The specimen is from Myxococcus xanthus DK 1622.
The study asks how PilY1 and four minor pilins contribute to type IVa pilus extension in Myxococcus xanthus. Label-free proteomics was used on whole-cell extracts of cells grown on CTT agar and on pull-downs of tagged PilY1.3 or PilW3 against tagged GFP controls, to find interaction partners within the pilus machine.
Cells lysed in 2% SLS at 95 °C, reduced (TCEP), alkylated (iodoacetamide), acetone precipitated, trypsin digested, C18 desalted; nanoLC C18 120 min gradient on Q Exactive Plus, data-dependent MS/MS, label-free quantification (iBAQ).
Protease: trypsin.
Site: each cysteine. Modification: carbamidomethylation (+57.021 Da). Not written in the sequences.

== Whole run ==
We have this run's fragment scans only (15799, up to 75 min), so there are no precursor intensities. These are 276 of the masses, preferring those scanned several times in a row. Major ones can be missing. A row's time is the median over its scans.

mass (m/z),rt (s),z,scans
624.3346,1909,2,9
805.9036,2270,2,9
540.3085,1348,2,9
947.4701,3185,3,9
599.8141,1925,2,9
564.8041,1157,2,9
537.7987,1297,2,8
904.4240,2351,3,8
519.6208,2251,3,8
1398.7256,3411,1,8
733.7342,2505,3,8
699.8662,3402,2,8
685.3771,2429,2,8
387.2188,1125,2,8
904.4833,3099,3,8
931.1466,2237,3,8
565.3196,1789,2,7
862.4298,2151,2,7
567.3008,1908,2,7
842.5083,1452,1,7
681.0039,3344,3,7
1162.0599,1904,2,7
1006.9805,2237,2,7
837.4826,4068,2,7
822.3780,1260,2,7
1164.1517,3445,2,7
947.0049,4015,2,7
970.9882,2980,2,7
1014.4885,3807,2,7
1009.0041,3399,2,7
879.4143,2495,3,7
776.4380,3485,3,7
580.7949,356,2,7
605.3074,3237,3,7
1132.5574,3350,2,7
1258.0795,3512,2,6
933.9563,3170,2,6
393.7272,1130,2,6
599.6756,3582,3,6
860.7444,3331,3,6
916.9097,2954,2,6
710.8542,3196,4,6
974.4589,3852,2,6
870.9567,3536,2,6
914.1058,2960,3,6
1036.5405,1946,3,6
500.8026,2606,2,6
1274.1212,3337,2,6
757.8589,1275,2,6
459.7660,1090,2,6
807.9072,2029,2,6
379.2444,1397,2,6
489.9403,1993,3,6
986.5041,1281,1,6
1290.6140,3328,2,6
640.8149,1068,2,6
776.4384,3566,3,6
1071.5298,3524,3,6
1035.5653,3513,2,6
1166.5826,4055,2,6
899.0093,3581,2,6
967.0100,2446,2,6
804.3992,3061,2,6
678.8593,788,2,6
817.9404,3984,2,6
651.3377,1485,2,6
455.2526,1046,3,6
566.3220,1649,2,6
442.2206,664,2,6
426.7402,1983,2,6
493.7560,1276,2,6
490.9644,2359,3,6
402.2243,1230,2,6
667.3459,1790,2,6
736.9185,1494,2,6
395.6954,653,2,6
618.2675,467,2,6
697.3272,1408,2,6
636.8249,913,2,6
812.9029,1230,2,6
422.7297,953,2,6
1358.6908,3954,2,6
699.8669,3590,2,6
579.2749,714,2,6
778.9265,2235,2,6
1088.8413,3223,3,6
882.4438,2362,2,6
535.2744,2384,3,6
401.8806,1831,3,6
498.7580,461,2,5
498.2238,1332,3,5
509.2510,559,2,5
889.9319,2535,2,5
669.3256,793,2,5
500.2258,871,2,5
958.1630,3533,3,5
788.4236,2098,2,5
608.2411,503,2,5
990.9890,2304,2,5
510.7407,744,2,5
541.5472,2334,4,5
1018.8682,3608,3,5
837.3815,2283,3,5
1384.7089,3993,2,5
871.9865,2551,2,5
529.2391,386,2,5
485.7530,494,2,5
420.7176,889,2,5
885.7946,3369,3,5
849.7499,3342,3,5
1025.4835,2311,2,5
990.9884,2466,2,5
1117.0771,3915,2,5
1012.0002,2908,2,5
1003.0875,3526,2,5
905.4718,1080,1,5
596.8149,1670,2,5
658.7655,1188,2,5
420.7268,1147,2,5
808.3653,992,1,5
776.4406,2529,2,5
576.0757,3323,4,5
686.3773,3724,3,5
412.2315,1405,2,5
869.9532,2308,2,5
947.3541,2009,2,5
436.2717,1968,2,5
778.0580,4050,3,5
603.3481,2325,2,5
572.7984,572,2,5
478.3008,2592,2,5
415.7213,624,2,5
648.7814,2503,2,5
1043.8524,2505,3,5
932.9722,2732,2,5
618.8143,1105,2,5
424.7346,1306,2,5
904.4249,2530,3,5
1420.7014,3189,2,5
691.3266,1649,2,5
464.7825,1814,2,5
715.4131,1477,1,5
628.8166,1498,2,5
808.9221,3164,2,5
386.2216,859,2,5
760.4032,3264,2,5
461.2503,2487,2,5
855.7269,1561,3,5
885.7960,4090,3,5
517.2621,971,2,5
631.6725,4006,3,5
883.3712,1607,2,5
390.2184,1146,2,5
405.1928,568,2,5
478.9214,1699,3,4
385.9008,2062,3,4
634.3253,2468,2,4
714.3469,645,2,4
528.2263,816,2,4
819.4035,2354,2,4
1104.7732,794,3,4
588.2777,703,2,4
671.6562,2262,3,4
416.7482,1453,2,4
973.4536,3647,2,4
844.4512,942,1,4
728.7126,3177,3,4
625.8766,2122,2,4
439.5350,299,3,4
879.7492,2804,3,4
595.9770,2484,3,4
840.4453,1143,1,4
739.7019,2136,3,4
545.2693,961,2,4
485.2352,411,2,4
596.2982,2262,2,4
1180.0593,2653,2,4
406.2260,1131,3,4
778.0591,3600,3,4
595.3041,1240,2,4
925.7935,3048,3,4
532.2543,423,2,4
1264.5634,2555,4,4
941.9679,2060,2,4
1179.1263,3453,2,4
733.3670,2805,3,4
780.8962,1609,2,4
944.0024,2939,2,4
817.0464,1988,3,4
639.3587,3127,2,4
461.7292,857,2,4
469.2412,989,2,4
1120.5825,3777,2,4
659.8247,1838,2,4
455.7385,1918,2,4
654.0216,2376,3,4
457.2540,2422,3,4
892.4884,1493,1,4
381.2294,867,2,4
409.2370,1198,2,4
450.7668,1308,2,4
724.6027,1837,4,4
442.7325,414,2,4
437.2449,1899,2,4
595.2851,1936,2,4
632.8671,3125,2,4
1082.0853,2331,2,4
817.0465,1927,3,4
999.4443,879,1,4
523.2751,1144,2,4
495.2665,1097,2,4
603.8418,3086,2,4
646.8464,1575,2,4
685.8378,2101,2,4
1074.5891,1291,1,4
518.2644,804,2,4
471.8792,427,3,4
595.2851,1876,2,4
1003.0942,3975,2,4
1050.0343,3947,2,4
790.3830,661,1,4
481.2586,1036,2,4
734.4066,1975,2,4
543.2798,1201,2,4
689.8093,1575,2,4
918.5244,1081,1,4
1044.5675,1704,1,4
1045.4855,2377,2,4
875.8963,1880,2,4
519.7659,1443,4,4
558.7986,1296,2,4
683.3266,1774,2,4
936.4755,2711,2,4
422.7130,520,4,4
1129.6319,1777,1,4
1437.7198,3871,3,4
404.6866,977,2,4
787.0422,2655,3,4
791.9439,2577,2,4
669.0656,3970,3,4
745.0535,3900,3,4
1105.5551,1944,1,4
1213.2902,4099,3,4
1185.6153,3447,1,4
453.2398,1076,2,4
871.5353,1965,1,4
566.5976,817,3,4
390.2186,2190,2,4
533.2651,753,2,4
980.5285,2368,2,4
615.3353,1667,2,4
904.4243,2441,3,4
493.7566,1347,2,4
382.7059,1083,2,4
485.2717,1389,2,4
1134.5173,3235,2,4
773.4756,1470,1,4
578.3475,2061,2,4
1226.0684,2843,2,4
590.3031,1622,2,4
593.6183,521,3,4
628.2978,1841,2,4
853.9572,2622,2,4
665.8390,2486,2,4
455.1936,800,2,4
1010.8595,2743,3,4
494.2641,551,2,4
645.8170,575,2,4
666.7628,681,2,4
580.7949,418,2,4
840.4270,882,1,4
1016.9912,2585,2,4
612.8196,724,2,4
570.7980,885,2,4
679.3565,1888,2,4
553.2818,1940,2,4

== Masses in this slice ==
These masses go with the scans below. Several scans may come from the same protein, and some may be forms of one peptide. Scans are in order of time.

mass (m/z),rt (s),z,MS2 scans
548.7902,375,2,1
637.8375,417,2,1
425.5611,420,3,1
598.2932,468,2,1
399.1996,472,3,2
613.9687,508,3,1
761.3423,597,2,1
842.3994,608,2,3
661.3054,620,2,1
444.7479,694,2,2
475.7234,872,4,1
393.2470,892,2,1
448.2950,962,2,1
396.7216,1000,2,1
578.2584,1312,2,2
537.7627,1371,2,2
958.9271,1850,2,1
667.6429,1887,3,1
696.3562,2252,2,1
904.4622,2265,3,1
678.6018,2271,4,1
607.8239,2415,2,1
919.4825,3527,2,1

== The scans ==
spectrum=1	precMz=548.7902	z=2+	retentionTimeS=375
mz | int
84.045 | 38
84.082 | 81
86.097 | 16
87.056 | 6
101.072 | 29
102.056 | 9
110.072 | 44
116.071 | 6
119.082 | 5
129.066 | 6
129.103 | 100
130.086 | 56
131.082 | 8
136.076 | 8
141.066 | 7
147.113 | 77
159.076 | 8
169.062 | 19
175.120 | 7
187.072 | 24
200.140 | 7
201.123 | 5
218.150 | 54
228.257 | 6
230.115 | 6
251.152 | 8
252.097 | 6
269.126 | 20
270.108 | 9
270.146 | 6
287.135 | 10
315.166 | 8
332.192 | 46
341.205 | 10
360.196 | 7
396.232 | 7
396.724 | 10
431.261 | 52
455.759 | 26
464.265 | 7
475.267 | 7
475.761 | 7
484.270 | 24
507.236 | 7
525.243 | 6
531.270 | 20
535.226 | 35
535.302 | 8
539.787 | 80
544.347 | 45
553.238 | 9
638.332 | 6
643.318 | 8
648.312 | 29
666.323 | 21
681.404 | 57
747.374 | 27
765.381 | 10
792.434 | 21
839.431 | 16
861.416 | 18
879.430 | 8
Annotation:
- 147.113: y1
- 218.150: y2
- 332.192: y3
- 431.261: y4
- 544.347: y5
- 681.404: y6
- 341.205: y6^2
- 455.759: y8^2
- 484.270: y9^2
- 187.072: b2
- 553.238: b5
- 666.323: b6
- 879.430: b8
- 129.103: y1-H2O
- 130.086: y1-NH3
- 200.140: y2-H2O
- 201.123: y2-NH3
- 315.166: y3-NH3
- 792.434: y7-NH3
- 396.724: y7-NH3^2
- 475.267: y9-H2O^2
- 475.761: y9-NH3^2
- 169.062: b2-H2O
- 270.108: b3-H2O
- 535.226: b5-H2O
- 648.312: b6-H2O
- 747.374: b7-H2O
- 861.416: b8-H2O
- 102.056: a1
- 159.076: a2
- 525.243: a5
- 539.787: prec-H2O^2
- 230.115: int(TQ)
- 251.152: int(HL)
- 269.126: int(GTQ-H2O)
- 287.135: int(GTQ)
- 464.265: int(HLVN)
- 84.045: Imm-E-H2O
- 84.082: Imm-K-NH3
- 86.097: Imm-L/I
- 87.056: Imm-N
- 101.072: Imm-Q
- 110.072: Imm-H
Ranking:
#1 EGTQHLVNAK	99%

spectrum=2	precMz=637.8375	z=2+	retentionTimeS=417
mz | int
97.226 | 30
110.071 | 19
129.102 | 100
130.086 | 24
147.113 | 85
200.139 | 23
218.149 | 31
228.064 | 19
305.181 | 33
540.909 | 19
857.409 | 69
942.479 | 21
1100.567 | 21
Annotation:
- 147.113: y1
- 218.149: y2
- 305.181: y3
- 857.409: b7
- 129.102: y1-H2O
- 130.086: y1-NH3
- 200.139: y2-H2O
Ranking:
#1 LDRETQNLSAK	90%

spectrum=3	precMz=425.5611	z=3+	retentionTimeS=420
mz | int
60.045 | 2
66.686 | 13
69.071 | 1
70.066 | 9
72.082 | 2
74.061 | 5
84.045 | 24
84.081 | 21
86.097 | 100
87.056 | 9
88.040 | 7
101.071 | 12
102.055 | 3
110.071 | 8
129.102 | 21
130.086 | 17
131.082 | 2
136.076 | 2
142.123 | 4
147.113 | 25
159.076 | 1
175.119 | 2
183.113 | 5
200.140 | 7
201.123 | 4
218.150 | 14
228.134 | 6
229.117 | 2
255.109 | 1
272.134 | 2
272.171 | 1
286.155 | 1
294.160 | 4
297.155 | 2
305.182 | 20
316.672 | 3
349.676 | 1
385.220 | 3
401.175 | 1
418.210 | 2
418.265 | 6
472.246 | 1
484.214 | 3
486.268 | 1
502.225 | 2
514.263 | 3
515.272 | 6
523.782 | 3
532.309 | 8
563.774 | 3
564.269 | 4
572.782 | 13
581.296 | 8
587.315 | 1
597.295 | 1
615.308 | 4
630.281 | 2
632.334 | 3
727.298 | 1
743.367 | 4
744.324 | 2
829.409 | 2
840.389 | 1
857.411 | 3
Same neutral mass as scan 2, in a different charge state and at about the same time. Shared peaks include scan 2's b7, y1, y2 and y3.
Annotation:
- 147.113: y1
- 74.061: y1^2
- 218.150: y2
- 305.182: y3
- 418.265: y4
- 532.309: y5
- 523.782: y9^2
- 581.296: y10^2
- 229.117: b2
- 385.220: b3
- 514.263: b4
- 615.308: b5
- 743.367: b6
- 857.411: b7
- 129.102: y1-H2O
- 130.086: y1-NH3
- 200.140: y2-H2O
- 572.782: y10-NH3^2
- 597.295: b5-H2O
- 840.389: b7-NH3
- 201.123: a2
- 486.268: a4
- 587.315: a5
- 131.082: int(SA-CO)
- 159.076: int(SA)
- 228.134: int(NL)
- 272.134: int(DR)
- 401.175: int(DRE)
- 502.225: int(DRET)
- 60.045: Imm-S
- 84.045: Imm-E-H2O
- 84.081: Imm-K-NH3
- 86.097: Imm-L/I
- 87.056: Imm-N
- 88.040: Imm-D
- 101.071: Imm-Q
- 102.055: Imm-E
Ranking:
#1 LDRETQNLSAK	99%

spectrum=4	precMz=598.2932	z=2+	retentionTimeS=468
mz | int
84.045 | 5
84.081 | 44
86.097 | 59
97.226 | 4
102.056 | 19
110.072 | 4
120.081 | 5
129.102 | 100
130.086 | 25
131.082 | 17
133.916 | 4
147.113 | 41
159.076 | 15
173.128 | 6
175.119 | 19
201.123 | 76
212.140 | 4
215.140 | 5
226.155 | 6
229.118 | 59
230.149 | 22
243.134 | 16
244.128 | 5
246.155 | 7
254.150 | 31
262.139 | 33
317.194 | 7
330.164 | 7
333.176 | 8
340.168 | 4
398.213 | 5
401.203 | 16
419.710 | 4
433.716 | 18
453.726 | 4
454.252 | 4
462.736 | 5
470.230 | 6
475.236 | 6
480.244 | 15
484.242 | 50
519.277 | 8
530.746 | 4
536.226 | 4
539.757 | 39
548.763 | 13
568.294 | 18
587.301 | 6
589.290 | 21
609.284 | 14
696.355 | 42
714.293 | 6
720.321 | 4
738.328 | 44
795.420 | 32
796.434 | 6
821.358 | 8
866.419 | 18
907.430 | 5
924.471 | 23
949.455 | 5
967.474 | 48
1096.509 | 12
Annotation:
- 147.113: y1
- 262.139: y2
- 333.176: y3
- 480.244: y4
- 609.284: y5
- 738.328: y6
- 866.419: y7
- 433.716: y7^2
- 967.474: y8
- 484.242: y8^2
- 1096.509: y9
- 548.763: y9^2
- 229.118: b2
- 330.164: b3
- 587.301: b5
- 129.102: y1-H2O
- 130.086: y1-NH3
- 244.128: y2-H2O
- 720.321: y6-H2O
- 949.455: y8-H2O
- 475.236: y8-H2O^2
- 539.757: y9-H2O^2
- 201.123: a2
- 589.290: prec-H2O^2
- 212.140: int(TK-H2O)
- 230.149: int(TK)
- 84.045: Imm-E-H2O
- 84.081: Imm-K-NH3
- 102.056: Imm-E
- 120.081: Imm-F
Ranking:
#1 VETKEEFADK	99%

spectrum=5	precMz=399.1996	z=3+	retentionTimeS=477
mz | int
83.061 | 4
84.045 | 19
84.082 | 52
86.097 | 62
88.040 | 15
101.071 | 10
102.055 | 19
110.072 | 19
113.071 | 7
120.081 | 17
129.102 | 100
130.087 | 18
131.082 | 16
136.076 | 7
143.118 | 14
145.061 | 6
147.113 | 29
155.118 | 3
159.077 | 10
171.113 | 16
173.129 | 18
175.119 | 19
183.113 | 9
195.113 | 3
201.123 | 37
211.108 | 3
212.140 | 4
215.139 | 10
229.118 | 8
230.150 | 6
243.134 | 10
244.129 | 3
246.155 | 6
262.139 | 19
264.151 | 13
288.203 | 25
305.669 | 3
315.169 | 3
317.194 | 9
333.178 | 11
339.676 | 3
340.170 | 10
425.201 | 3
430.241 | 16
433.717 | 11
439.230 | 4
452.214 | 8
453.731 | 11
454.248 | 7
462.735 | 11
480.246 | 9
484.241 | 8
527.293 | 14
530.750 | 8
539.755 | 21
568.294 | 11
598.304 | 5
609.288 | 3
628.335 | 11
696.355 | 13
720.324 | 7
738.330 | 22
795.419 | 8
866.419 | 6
The same neutral mass as scan 4, at another charge and at about the same time. Shared peaks include scan 4's y2, y3, y4, y5, y6, y7, y7^2 and y8^2.
Annotation:
- 147.113: y1
- 262.139: y2
- 333.178: y3
- 480.246: y4
- 609.288: y5
- 738.330: y6
- 866.419: y7
- 433.717: y7^2
- 484.241: y8^2
- 229.118: b2
- 129.102: y1-H2O
- 130.087: y1-NH3
- 244.129: y2-H2O
- 315.169: y3-H2O
- 720.324: y6-H2O
- 425.201: y7-NH3^2
- 539.755: y9-H2O^2
- 211.108: b2-H2O
- 201.123: a2
- 84.045: Imm-E-H2O
- 84.082: Imm-K-NH3
- 88.040: Imm-D
- 102.055: Imm-E
- 120.081: Imm-F
Ranking:
#1 VETKEEFADK	99%

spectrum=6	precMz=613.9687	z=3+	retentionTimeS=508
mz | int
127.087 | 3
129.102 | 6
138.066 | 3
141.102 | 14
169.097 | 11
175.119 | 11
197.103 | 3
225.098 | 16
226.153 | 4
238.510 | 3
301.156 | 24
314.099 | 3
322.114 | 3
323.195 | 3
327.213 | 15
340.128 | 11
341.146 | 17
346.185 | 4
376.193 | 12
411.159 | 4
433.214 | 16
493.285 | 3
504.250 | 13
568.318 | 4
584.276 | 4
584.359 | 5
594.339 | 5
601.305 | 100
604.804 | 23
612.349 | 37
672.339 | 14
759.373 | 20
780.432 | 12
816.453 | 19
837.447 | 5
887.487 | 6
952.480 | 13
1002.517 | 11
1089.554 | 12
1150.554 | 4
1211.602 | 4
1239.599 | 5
Annotation:
- 175.119: y1
- 346.185: y4
- 433.214: y5
- 504.250: y6
- 601.305: y7
- 301.156: y7^2
- 672.339: y8
- 759.373: y9
- 327.213: b3
- 612.349: b6
- 780.432: b8
- 837.447: b9
- 952.480: b10
- 1239.599: b13
- 584.276: y7-NH3
- 493.285: b5-H2O
- 594.339: b6-H2O
- 1150.554: b12-H2O
- 1211.602: a13
- 141.102: int(AP-CO)
- 169.097: int(AP)
- 341.146: int(PAGD)
Ranking:
#1 RVAPSTPAGDESAPASGGGR	99%

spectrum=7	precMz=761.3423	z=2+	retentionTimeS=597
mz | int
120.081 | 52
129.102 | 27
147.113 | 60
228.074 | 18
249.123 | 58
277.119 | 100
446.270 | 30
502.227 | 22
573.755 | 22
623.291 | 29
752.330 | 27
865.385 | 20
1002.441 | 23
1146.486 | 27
Annotation:
- 147.113: y1
- 865.385: y9
- 1002.441: y10
- 1146.486: y12
- 573.755: y12^2
- 623.291: y13^2
- 277.119: b2
- 129.102: y1-H2O
- 502.227: b5-H2O
- 249.123: a2
- 752.330: prec-H2O^2
- 120.081: Imm-F
Ranking:
#1 FEVSGHTDSTGDAAK	90%

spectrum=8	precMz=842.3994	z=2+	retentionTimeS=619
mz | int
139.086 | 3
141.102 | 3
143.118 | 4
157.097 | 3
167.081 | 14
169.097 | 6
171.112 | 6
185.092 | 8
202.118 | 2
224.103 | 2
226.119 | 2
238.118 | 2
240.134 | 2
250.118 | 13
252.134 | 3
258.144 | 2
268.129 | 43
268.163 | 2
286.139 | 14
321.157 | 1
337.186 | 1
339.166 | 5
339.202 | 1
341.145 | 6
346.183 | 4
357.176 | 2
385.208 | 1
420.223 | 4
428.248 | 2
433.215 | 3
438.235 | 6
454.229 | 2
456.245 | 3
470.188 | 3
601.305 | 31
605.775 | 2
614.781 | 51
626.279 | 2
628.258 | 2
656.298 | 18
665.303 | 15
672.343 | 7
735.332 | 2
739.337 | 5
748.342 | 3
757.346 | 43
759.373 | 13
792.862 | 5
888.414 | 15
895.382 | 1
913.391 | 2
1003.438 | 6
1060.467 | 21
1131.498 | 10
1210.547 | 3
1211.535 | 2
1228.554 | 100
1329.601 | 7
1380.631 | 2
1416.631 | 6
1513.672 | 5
Against scan 6, this peptide measures about 156.10 Da lighter. Shared peaks include scan 6's y4, y5, y7, y8 and y9. Shifted by that mass: scan 6's b3 to 171.112 (b2 here), b6 to 456.245 (b5 here).
Annotation:
- 346.183: y4
- 433.215: y5
- 601.305: y7
- 672.343: y8
- 759.373: y9
- 888.414: y10
- 1003.438: y11
- 1060.467: y12
- 1131.498: y13
- 1228.554: y14
- 614.781: y14^2
- 1329.601: y15
- 665.303: y15^2
- 1416.631: y16
- 1513.672: y17
- 757.346: y17^2
- 792.862: y18^2
- 171.112: b2
- 268.163: b3
- 456.245: b5
- 1210.547: y14-H2O
- 1211.535: y14-NH3
- 605.775: y14-H2O^2
- 656.298: y15-H2O^2
- 748.342: y17-H2O^2
- 337.186: b4-H2O
- 438.235: b5-H2O
- 143.118: a2
- 428.248: a5
- 141.102: int(AP-CO)
- 157.097: int(PS-CO)
- 167.081: int(PS-H2O)
- 169.097: int(AP)
- 185.092: int(PS)
- 226.119: int(PAG)
- 240.134: int(APA)
- 268.129: int(PST-H2O)
- 286.139: int(PST)
- 341.145: int(PAGD)
- 357.176: int(APST)
- 454.229: int(PSTPA)
- 470.188: int(PAGDE)
Ranking:
#1 VAPSTPAGDESAPASGGGR	99%

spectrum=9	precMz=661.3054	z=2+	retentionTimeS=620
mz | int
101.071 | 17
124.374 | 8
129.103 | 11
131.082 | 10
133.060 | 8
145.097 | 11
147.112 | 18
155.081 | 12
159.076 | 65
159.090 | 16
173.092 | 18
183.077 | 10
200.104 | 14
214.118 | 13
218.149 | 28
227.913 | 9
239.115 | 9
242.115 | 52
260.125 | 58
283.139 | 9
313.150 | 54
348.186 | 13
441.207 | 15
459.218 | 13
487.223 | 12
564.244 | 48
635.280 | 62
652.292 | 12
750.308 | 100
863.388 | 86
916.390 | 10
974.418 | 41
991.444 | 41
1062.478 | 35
Annotation:
- 147.112: y1
- 218.149: y2
- 564.244: y5
- 635.280: y6
- 750.308: y7
- 863.388: y8
- 991.444: y9
- 1062.478: y10
- 159.076: b2
- 260.125: b3
- 459.218: b5
- 129.103: y1-H2O
- 974.418: y9-NH3
- 487.223: y9-H2O^2
- 242.115: b3-H2O
- 313.150: b4-H2O
- 441.207: b5-H2O
- 131.082: a2
- 652.292: prec-H2O^2
- 145.097: int(TA-CO)
- 155.081: int(TA-H2O)
- 173.092: int(TA)
- 200.104: int(AQ)
- 101.071: Imm-Q
Ranking:
#1 TGTAQLDAGCEAK	99%

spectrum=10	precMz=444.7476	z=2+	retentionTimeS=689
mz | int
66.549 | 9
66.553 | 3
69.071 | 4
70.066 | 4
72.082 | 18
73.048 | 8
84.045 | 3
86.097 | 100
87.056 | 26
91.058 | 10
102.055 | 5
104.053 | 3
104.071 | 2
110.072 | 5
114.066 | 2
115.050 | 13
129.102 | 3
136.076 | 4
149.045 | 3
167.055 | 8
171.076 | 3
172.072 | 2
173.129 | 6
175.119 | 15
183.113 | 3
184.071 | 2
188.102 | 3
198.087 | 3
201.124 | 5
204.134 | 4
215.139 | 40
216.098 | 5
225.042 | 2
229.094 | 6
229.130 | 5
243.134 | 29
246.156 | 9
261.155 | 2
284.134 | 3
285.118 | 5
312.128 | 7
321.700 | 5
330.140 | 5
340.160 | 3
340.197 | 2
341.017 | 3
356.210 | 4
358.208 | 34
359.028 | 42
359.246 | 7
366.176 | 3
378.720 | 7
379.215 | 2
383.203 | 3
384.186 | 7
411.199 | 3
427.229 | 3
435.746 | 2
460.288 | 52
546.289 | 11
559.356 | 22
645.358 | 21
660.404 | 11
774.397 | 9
Annotation:
- 175.119: y1
- 246.156: y2
- 460.288: y4
- 559.356: y5
- 660.404: y6
- 115.050: b2
- 229.094: b3
- 330.140: b4
- 229.130: y2-NH3
- 321.700: y6-H2O^2
- 378.720: y7-H2O^2
- 379.215: y7-NH3^2
- 312.128: b4-H2O
- 411.199: b5-H2O
- 87.056: a2
- 435.746: prec-H2O^2
- 172.072: int(GN)
- 173.129: int(TV-CO)
- 183.113: int(TV-H2O)
- 188.102: int(NT-CO)
- 198.087: int(NT-H2O)
- 201.124: int(TV)
- 215.139: int(TI)
- 216.098: int(NT)
- 72.082: Imm-V
- 86.097: Imm-L/I
Ranking:
#1 GGNTVTIAR	99%

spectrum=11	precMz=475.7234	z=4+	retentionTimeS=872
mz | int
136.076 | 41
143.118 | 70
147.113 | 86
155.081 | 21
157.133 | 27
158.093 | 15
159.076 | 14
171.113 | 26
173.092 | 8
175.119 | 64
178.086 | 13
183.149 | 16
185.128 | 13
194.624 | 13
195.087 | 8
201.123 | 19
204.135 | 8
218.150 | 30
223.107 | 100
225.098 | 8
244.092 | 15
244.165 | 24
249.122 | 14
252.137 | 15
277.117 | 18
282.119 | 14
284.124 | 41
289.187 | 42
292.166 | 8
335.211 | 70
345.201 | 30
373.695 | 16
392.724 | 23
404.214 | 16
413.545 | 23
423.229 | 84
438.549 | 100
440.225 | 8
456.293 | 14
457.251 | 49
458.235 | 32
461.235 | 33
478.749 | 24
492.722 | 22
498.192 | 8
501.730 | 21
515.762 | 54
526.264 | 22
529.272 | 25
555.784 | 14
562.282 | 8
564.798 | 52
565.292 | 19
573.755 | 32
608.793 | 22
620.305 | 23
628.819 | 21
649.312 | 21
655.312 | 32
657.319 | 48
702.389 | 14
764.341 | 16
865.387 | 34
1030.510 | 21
Compared with scan 7, the neutral mass is about 378.19 Da heavier. Recurring here: that scan's y1, y9 and y12^2. Shifted by that mass: that scan's b2 to 655.312 (b5 here).
Annotation:
- 147.113: y1
- 218.150: y2
- 289.187: y3
- 404.214: y4
- 461.235: y5
- 562.282: y6
- 649.312: y7
- 764.341: y8
- 865.387: y9
- 501.730: y10^2
- 573.755: y12^2
- 526.264: b4
- 655.312: b5
- 201.123: y2-NH3
- 492.722: y10-H2O^2
- 223.107: a2
- 244.092: int(GDA)
- 282.119: int(SGH)
- 136.076: Imm-Y
Ranking:
#1 SYKFEVSGHTDSTGDAAK	99%

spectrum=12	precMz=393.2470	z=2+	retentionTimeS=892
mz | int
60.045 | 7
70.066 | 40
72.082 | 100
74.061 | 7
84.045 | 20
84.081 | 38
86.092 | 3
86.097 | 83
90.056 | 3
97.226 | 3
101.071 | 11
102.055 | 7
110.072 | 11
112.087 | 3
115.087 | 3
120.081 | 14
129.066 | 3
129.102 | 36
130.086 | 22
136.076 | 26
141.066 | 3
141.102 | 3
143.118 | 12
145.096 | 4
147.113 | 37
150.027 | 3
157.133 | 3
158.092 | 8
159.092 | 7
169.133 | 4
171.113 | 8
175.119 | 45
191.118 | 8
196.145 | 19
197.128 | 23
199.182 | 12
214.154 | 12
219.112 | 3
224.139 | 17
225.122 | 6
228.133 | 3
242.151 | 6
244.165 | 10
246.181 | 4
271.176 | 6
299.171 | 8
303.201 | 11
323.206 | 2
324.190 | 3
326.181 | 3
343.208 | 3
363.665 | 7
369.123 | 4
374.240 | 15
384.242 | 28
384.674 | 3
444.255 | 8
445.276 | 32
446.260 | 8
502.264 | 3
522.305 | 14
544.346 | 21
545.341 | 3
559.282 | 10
Annotation:
- 147.113: y1
- 246.181: y2
- 303.201: y3
- 374.240: y4
- 445.276: y5
- 544.346: y6
- 242.151: b2
- 129.102: y1-H2O
- 130.086: y1-NH3
- 224.139: b2-H2O
- 225.122: b2-NH3
- 323.206: b3-H2O
- 324.190: b3-NH3
- 522.305: b6-H2O
- 101.071: a1
- 214.154: a2
- 384.242: prec-H2O^2
- 129.066: int(AG)
- 143.118: int(VA-CO)
- 171.113: int(VA)
- 228.133: int(AGV)
- 299.171: int(VAAG)
- 72.082: Imm-V
- 84.045: Imm-Q-NH3
- 84.081: Imm-K-NH3
- 86.097: Imm-L/I
Ranking:
#1 QLVAAGVK	99%

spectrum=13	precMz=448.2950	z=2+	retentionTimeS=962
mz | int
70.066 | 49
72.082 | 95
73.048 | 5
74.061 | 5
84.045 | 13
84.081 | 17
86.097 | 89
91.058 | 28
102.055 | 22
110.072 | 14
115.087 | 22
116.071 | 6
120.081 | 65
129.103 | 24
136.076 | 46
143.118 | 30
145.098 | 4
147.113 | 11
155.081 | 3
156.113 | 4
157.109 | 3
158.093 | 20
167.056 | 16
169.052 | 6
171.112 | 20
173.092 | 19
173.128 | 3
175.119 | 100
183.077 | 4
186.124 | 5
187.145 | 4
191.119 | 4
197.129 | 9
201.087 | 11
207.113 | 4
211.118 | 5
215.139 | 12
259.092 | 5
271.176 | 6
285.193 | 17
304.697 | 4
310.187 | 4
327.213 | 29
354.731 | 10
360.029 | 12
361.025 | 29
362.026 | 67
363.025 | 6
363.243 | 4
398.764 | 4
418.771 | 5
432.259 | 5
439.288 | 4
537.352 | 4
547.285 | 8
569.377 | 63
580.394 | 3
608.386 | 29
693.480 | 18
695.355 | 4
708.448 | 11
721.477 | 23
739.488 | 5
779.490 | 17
Annotation:
- 175.119: y1
- 569.377: y5
- 285.193: y5^2
- 363.243: y6^2
- 398.764: y7^2
- 171.112: b2
- 327.213: b3
- 537.352: b5
- 608.386: b6
- 304.697: b6^2
- 721.477: b7
- 157.109: y1-H2O
- 158.093: y1-NH3
- 271.176: y2-NH3
- 708.448: y6-NH3
- 354.731: y6-NH3^2
- 779.490: y7-NH3
- 310.187: b3-NH3
- 143.118: a2
- 580.394: a6
- 693.480: a7
- 439.288: prec-H2O^2
- 70.066: Imm-P
- 72.082: Imm-V
- 86.097: Imm-L/I
Ranking:
#1 VARPLALR	50%
#2 VARPLAIR	50%

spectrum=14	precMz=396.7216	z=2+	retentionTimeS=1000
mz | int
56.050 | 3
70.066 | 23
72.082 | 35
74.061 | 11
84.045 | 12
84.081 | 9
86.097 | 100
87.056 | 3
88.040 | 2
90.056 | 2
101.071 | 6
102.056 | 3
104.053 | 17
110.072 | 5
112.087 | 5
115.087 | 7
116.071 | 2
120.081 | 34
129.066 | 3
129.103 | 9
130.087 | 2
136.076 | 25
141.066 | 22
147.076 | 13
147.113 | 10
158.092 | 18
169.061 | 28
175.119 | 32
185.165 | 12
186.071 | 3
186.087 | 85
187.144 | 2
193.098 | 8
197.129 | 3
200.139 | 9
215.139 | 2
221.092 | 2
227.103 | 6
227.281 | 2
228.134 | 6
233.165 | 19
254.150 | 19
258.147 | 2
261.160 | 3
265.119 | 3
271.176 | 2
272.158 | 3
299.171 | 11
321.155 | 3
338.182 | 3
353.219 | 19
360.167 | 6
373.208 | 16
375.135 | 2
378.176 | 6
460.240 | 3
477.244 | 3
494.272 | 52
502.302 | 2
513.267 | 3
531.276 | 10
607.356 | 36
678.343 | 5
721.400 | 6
Annotation:
- 175.119: y1
- 338.182: y2
- 494.272: y4
- 607.356: y5
- 721.400: y6
- 186.087: b2
- 299.171: b3
- 321.155: y2-NH3
- 378.176: y3-NH3
- 477.244: y4-NH3
- 169.061: b2-NH3
- 158.092: a2
- 271.176: a3
- 193.098: int(GY-CO)
- 200.139: int(NL-CO)
- 221.092: int(GY)
- 228.134: int(NL)
- 72.082: Imm-V
- 86.097: Imm-L/I
- 87.056: Imm-N
- 112.087: Imm-R-NH3
- 136.076: Imm-Y
Ranking:
#1 ANLVGYR	99%

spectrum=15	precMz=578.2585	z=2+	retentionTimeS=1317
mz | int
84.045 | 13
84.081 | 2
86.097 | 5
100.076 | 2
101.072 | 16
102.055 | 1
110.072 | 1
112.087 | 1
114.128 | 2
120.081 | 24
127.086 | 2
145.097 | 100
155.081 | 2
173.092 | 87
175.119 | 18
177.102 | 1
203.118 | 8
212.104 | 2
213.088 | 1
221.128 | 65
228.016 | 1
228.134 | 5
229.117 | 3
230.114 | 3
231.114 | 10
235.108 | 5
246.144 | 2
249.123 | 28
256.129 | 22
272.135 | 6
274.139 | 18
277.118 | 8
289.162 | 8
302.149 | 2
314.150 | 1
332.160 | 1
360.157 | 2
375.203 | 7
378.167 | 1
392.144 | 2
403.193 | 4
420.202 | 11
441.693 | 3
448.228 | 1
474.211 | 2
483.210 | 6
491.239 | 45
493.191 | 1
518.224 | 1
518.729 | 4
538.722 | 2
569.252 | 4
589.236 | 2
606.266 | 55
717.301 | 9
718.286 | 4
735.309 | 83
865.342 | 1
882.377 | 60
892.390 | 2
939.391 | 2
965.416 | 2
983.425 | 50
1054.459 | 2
Annotation:
- 175.119: y1
- 289.162: y2
- 420.202: y3
- 491.239: y4
- 606.266: y5
- 735.309: y6
- 882.377: y7
- 441.693: y7^2
- 983.425: y8
- 1054.459: y9
- 173.092: b2
- 274.139: b3
- 272.135: y2-NH3
- 474.211: y4-NH3
- 589.236: y5-NH3
- 717.301: y6-H2O
- 718.286: y6-NH3
- 965.416: y8-H2O
- 483.210: y8-H2O^2
- 518.729: y9-H2O^2
- 155.081: b2-H2O
- 256.129: b3-H2O
- 403.193: b4-H2O
- 145.097: a2
- 246.144: a3
- 569.252: prec-H2O^2
- 221.128: int(TF-CO)
- 231.114: int(TF-H2O)
- 249.123: int(TF)
- 277.118: int(FE)
- 360.157: int(TFE-H2O)
- 378.167: int(TFE)
- 392.144: int(FED)
- 493.191: int(TFED)
- 84.045: Imm-E-H2O
- 102.055: Imm-E
- 112.087: Imm-R-NH3
- 120.081: Imm-F
Ranking:
#1 TATFEDAMNR	99%

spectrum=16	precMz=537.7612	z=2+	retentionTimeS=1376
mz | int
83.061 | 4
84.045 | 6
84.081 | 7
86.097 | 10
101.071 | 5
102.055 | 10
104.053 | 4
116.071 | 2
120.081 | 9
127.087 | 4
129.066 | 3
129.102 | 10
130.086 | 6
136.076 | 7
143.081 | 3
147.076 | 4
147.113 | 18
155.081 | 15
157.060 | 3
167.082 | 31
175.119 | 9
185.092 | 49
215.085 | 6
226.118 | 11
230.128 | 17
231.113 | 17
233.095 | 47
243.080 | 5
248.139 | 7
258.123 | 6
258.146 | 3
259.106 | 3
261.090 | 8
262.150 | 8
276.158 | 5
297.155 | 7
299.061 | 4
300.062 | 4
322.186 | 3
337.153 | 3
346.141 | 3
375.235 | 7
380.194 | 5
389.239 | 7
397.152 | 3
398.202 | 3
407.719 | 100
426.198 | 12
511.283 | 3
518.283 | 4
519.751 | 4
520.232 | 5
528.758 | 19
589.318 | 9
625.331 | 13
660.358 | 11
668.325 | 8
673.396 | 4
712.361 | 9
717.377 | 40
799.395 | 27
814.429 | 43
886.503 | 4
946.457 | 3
Annotation:
- 147.113: y1
- 276.158: y2
- 389.239: y3
- 518.283: y4
- 589.318: y5
- 660.358: y6
- 717.377: y7
- 814.429: y8
- 407.719: y8^2
- 261.090: b2
- 129.102: y1-H2O
- 130.086: y1-NH3
- 258.146: y2-H2O
- 243.080: b2-H2O
- 397.152: b4-H2O
- 102.055: a1
- 233.095: a2
- 528.758: prec-H2O^2
- 101.071: int(GA-CO)
- 127.087: int(PG-CO)
- 129.066: int(GA)
- 143.081: int(AA)
- 155.081: int(PG)
- 226.118: int(PGA)
- 297.155: int(PGAA)
- 426.198: int(PGAAE)
- 84.045: Imm-E-H2O
- 84.081: Imm-K-NH3
- 86.097: Imm-L/I
- 104.053: Imm-M
Ranking:
#1 EMPGAAELEK	99%
Further peaks fit a co-eluting peptide: QFSSSYLSR, charge 2, m/z 537.76; its peaks: y1 175.119, y2 262.150, y3 375.235, y5 625.331, y6 712.361, y7 799.395, y8 946.457

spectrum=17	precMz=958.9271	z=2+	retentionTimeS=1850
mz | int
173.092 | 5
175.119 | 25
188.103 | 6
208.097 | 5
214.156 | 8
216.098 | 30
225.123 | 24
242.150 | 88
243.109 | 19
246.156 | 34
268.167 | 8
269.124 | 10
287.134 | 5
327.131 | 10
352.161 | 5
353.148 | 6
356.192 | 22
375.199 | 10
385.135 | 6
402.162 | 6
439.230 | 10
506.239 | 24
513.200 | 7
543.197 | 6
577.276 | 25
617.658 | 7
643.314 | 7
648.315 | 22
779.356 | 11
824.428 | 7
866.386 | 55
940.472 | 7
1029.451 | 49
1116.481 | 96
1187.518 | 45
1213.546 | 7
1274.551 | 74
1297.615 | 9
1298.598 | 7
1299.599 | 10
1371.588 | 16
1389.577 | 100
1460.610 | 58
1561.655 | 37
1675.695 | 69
Annotation:
- 175.119: y1
- 246.156: y2
- 375.199: y3
- 506.239: y4
- 577.276: y5
- 648.315: y6
- 779.356: y7
- 866.386: y8
- 1029.451: y9
- 1116.481: y10
- 1187.518: y11
- 1274.551: y12
- 1389.577: y13
- 1460.610: y14
- 1561.655: y15
- 1675.695: y16
- 242.150: b2
- 356.192: b3
- 225.123: b2-NH3
- 439.230: b4-H2O
- 214.156: a2
- 173.092: int(TA)
- 188.103: int(NT-CO)
- 216.098: int(NT)
- 243.109: int(QN)
- 269.124: int(NTA-H2O)
- 287.134: int(NTA)
- 402.162: int(NTAD)
Ranking:
#1 LQNTADSASYSMAAMEAR	99%

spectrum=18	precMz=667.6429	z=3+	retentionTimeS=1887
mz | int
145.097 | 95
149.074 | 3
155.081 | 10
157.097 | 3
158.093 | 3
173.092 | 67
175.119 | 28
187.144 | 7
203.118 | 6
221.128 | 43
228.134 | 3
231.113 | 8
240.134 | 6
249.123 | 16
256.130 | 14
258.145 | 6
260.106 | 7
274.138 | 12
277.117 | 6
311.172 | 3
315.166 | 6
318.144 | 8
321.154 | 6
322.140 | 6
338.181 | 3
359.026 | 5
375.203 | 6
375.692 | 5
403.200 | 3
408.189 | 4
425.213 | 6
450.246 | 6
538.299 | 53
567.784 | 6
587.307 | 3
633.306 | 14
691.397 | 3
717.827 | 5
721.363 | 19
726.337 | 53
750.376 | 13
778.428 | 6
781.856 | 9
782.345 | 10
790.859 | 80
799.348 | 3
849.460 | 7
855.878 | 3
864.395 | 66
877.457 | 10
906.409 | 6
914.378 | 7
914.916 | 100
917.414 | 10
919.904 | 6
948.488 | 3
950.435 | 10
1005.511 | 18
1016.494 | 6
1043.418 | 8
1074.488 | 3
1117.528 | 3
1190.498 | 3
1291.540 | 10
Against scan 15, the neutral mass is about 845.40 Da heavier. The peaks in common include scan 15's b2, b3 and y1. Moved by the same mass, divided by the ion's charge: scan 15's y7^2 to 864.395 (y14^2 here).
Annotation:
- 175.119: y1
- 338.181: y2
- 425.213: y3
- 538.299: y4
- 750.376: y6
- 375.692: y6^2
- 567.784: y9^2
- 633.306: y10^2
- 726.337: y12^2
- 790.859: y13^2
- 864.395: y14^2
- 914.916: y15^2
- 950.435: y16^2
- 173.092: b2
- 274.138: b3
- 158.093: y1-NH3
- 321.154: y2-NH3
- 408.189: y3-NH3
- 1117.528: y9-NH3
- 717.827: y12-NH3^2
- 781.856: y13-H2O^2
- 782.345: y13-NH3^2
- 855.878: y14-NH3^2
- 906.409: y15-NH3^2
- 155.081: b2-H2O
- 256.130: b3-H2O
- 403.200: b4-H2O
- 145.097: a2
- 221.128: int(TF-CO)
- 231.113: int(TF-H2O)
- 249.123: int(TF)
- 277.117: int(FE)
Ranking:
#1 TATFEDAMNRNPDLSYR	99%

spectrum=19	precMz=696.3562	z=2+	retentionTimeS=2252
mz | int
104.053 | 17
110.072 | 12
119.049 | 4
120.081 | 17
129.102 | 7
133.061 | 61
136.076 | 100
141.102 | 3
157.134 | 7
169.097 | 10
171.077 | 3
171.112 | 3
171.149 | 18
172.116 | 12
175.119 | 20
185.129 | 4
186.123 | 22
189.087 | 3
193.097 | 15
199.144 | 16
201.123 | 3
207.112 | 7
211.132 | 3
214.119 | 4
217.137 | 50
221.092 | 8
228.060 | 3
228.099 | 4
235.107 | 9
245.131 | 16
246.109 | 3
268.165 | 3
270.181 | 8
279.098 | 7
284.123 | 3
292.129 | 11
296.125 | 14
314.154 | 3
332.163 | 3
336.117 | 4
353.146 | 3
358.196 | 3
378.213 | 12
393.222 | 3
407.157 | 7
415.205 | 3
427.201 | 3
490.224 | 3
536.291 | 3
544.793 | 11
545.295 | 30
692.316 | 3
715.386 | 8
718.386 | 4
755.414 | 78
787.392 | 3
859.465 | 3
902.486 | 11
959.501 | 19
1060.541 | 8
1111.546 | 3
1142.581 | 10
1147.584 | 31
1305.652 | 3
Annotation:
- 175.119: y1
- 755.414: y7
- 378.213: y7^2
- 902.486: y8
- 959.501: y9
- 1060.541: y10
- 1147.584: y11
- 245.131: b2
- 332.163: b3
- 490.224: b5
- 314.154: b3-H2O
- 415.205: b4-H2O
- 217.137: a2
- 228.099: int(STG-H2O)
- 246.109: int(STG)
- 104.053: Imm-M
- 120.081: Imm-F
Ranking:
#1 MLSTGFPNANAIR	50%
#2 MLSTGFPNANALR	50%

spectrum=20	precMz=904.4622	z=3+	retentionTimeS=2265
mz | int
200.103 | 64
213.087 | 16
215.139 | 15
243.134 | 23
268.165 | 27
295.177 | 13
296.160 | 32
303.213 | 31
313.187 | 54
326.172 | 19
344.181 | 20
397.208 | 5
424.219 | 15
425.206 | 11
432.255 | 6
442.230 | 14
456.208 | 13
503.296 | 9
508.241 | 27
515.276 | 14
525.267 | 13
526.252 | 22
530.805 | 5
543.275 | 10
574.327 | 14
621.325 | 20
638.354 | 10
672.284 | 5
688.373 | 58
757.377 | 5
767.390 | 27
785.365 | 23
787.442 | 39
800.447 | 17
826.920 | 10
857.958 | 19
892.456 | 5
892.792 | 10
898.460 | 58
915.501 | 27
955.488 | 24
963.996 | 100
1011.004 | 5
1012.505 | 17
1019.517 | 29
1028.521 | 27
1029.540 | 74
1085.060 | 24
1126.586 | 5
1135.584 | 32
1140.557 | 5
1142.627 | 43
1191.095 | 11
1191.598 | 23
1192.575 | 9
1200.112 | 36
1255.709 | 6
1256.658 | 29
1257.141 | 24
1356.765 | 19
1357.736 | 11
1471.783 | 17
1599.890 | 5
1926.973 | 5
Annotation:
- 303.213: y2
- 432.255: y3
- 503.296: y4
- 574.327: y5
- 688.373: y6
- 787.442: y7
- 915.501: y8
- 1029.540: y9
- 515.276: y9^2
- 1142.627: y10
- 1255.709: y11
- 1356.765: y12
- 1471.783: y13
- 1599.890: y14
- 800.447: y14^2
- 857.958: y15^2
- 1926.973: y17
- 963.996: y17^2
- 1028.521: y18^2
- 1085.060: y19^2
- 1135.584: y20^2
- 1200.112: y21^2
- 1256.658: y22^2
- 200.103: b2
- 313.187: b3
- 442.230: b4
- 543.275: b5
- 1012.505: b18^2
- 1140.557: b21^2
- 955.488: y17-NH3^2
- 1019.517: y18-H2O^2
- 1126.586: y20-H2O^2
- 1191.095: y21-H2O^2
- 1191.598: y21-NH3^2
- 295.177: b3-H2O
- 296.160: b3-NH3
- 424.219: b4-H2O
- 425.206: b4-NH3
- 525.267: b5-H2O
- 526.252: b5-NH3
- 638.354: b6-H2O
- 767.390: b7-H2O
- 898.460: prec-H2O^3
- 213.087: int(PD)
- 215.139: int(TL)
- 243.134: int(IE)
- 326.172: int(IET-H2O)
- 344.181: int(IET)
- 456.208: int(PDDK)
- 672.284: int(PDDKDT)
Ranking:
#1 QAIETLEPDDKDTLLNQVNAAEKR	99%

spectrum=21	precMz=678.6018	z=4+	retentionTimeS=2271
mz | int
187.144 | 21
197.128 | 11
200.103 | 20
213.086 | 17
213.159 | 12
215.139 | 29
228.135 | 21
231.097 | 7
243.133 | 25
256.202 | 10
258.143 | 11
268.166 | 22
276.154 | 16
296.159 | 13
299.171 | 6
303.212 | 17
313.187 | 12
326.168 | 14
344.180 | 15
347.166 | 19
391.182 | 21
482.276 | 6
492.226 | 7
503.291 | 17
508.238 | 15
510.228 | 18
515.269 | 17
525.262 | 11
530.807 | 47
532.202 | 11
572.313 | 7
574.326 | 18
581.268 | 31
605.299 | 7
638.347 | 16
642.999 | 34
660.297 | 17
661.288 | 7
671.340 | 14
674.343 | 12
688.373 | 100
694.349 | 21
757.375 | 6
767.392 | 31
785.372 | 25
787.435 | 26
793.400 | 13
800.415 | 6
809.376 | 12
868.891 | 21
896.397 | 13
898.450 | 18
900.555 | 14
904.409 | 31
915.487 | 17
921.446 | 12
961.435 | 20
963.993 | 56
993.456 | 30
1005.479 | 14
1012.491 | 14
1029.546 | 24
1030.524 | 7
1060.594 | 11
The same neutral mass as scan 20, at another charge and at about the same time. The peaks in common include scan 20's y4, y5, y6, y7, y8, y9, y9^2 and y17^2.
Annotation:
- 303.212: y2
- 503.291: y4
- 574.326: y5
- 688.373: y6
- 787.435: y7
- 915.487: y8
- 1029.546: y9
- 515.269: y9^2
- 572.313: y15^3
- 963.993: y17^2
- 642.999: y17^3
- 800.415: y21^3
- 200.103: b2
- 313.187: b3
- 785.372: b14^2
- 671.340: y6-NH3
- 296.159: b3-NH3
- 525.262: b5-H2O
- 638.347: b6-H2O
- 767.392: b7-H2O
- 674.343: prec-NH3^4
- 187.144: int(TL-CO)
- 197.128: int(TL-H2O)
- 213.086: int(PD)
- 215.139: int(TL)
- 228.135: int(LN)
- 231.097: int(ET)
- 243.133: int(IE)
- 258.143: int(EK)
- 326.168: int(IET-H2O)
- 344.180: int(IET)
Ranking:
#1 QAIETLEPDDKDTLLNQVNAAEKR	99%

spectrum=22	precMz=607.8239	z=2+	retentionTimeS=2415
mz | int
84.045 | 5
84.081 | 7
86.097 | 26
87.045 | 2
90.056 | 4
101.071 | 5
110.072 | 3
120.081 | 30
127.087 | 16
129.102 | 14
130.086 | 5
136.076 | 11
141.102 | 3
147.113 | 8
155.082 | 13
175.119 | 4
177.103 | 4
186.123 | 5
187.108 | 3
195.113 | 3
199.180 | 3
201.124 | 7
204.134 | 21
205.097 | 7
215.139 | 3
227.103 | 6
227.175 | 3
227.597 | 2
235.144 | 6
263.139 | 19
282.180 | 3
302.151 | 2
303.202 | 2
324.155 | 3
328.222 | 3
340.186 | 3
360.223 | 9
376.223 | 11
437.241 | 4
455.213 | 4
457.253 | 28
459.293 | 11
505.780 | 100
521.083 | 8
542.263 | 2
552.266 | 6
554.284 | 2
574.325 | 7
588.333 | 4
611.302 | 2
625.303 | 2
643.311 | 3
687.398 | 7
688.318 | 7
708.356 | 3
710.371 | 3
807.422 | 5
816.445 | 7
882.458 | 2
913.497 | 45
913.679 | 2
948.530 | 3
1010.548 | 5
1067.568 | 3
Annotation:
- 147.113: y1
- 204.134: y2
- 303.202: y3
- 360.223: y4
- 459.293: y5
- 574.325: y6
- 687.398: y7
- 816.445: y8
- 913.497: y9
- 457.253: y9^2
- 1010.548: y10
- 505.780: y10^2
- 1067.568: y11
- 205.097: b2
- 302.151: b3
- 129.102: y1-H2O
- 130.086: y1-NH3
- 186.123: y2-H2O
- 187.108: y2-NH3
- 177.103: a2
- 127.087: int(GP-CO)
- 155.082: int(GP)
- 195.113: int(PP)
- 227.103: int(PE)
- 324.155: int(PPE)
- 340.186: int(PEI)
- 437.241: int(PPEI)
- 455.213: int(PEID)
- 552.266: int(PPEID)
- 554.284: int(PEIDV)
- 611.302: int(PEIDVG)
- 84.045: Imm-E-H2O
- 84.081: Imm-K-NH3
- 86.097: Imm-L/I
- 120.081: Imm-F
Ranking:
#1 FGPPEIDVGVGK	99%

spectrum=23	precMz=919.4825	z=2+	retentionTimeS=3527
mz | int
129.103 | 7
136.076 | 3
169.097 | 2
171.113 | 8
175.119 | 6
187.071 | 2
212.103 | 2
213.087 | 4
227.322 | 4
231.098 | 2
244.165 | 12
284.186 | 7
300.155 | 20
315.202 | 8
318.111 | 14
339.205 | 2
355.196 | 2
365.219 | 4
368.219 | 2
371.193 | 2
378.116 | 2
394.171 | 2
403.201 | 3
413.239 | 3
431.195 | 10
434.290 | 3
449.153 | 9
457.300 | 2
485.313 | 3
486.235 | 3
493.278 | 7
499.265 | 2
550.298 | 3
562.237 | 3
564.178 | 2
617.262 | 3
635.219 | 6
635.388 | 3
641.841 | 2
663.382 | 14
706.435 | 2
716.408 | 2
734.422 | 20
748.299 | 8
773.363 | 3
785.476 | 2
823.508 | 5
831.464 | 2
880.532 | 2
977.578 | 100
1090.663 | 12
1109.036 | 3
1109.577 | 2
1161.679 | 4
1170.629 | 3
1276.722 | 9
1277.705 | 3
Annotation:
- 244.165: y2
- 315.202: y3
- 485.313: y5
- 823.508: y8
- 880.532: y9
- 977.578: y10
- 1090.663: y11
- 1276.722: y13
- 171.113: b2
- 300.155: b3
- 431.195: b4
- 562.237: b5
- 748.299: b7
- 129.103: y1-H2O
- 403.201: a4
- 169.097: int(AP)
- 187.071: int(GE)
- 318.111: int(GEM)
- 339.205: int(PLQ)
- 365.219: int(LPGP)
- 378.116: int(MMD)
- 449.153: int(GEMM)
- 493.278: int(PGPLQ)
- 550.298: int(PGPLQG)
Ranking:
#1 IGEMMDALPGPLQGIAPK	99%

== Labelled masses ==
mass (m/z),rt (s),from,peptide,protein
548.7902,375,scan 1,EGTQHLVNAK,Uncharacterized protein (Q1D5W5)
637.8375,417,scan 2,LDRETQNLSAK,Uncharacterized protein (Q1D5W5)
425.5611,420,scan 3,LDRETQNLSAK,Uncharacterized protein (Q1D5W5)
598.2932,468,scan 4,VETKEEFADK,Uncharacterized protein (Q1DCV3)
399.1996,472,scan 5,VETKEEFADK,Uncharacterized protein (Q1DCV3)
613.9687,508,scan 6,RVAPSTPAGDESAPASGGGR,Uncharacterized protein (Q1D5W5)
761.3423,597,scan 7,FEVSGHTDSTGDAAK,OmpA family protein (Q1D206)
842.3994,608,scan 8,VAPSTPAGDESAPASGGGR,Uncharacterized protein (Q1D5W5)
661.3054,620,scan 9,TGTAQLDAGCEAK,OmpA family protein (Q1D206)
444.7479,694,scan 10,GGNTVTIAR,Uncharacterized protein (Q1D5W5)
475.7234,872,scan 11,SYKFEVSGHTDSTGDAAK,OmpA family protein (Q1D206)
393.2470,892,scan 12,QLVAAGVK,OmpA family protein (Q1D206)
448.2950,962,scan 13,VARPLALR (I or L uncertain),Imelysin-like domain-containing protein (Q1D2E3)
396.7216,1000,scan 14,ANLVGYR,Imelysin-like domain-containing protein (Q1D2E3)
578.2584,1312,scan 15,TATFEDAMNR,Uncharacterized protein (Q1D5W5)
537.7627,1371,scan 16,EMPGAAELEK,Uncharacterized protein (Q1D5W5)
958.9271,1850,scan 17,LQNTADSASYSMAAMEAR,Putative Flp pilus-assembly TadG-like N-terminal domain-containing protein (Q1D3E8)
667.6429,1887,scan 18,TATFEDAMNRNPDLSYR,Uncharacterized protein (Q1D5W5)
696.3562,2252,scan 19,MLSTGFPNANAIR (I or L uncertain),Putative Flp pilus-assembly TadG-like N-terminal domain-containing protein (Q1D3E8)
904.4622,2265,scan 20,QAIETLEPDDKDTLLNQVNAAEKR,Uncharacterized protein (Q1D5W5)
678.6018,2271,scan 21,QAIETLEPDDKDTLLNQVNAAEKR,Uncharacterized protein (Q1D5W5)
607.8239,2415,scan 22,FGPPEIDVGVGK,Putative Flp pilus-assembly TadG-like N-terminal domain-containing protein (Q1D3E8)
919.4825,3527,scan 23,IGEMMDALPGPLQGIAPK,Putative Flp pilus-assembly TadG-like N-terminal domain-containing protein (Q1D3E8)

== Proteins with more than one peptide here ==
- Scans 1, 2, 3, 6, 8, 10, 15, 16, 18, 20 and 21: 9 peptides of Uncharacterized protein (MXAN_3776, Q1D5W5). These scans cover residues 37-57, 95-121, 153-161 and 169-211 of its 215 residues.
- Scans 7, 9, 11 and 12: 4 peptides of OmpA family protein (MXAN_5164, Q1D206). These scans cover residues 61-73 and 87-112 of its 171 residues.
- Scans 13 and 14: 2 peptides of Imelysin-like domain-containing protein (MXAN_5025, Q1D2E3). These scans cover residues 304-311 and 336-342 of its 438 residues.
- Scans 17, 19, 22 and 23: 4 peptides of Putative Flp pilus-assembly TadG-like N-terminal domain-containing protein (MXAN_4659, Q1D3E8). These scans cover residues 48-65, 342-354, 396-407 and 673-690 of its 694 residues.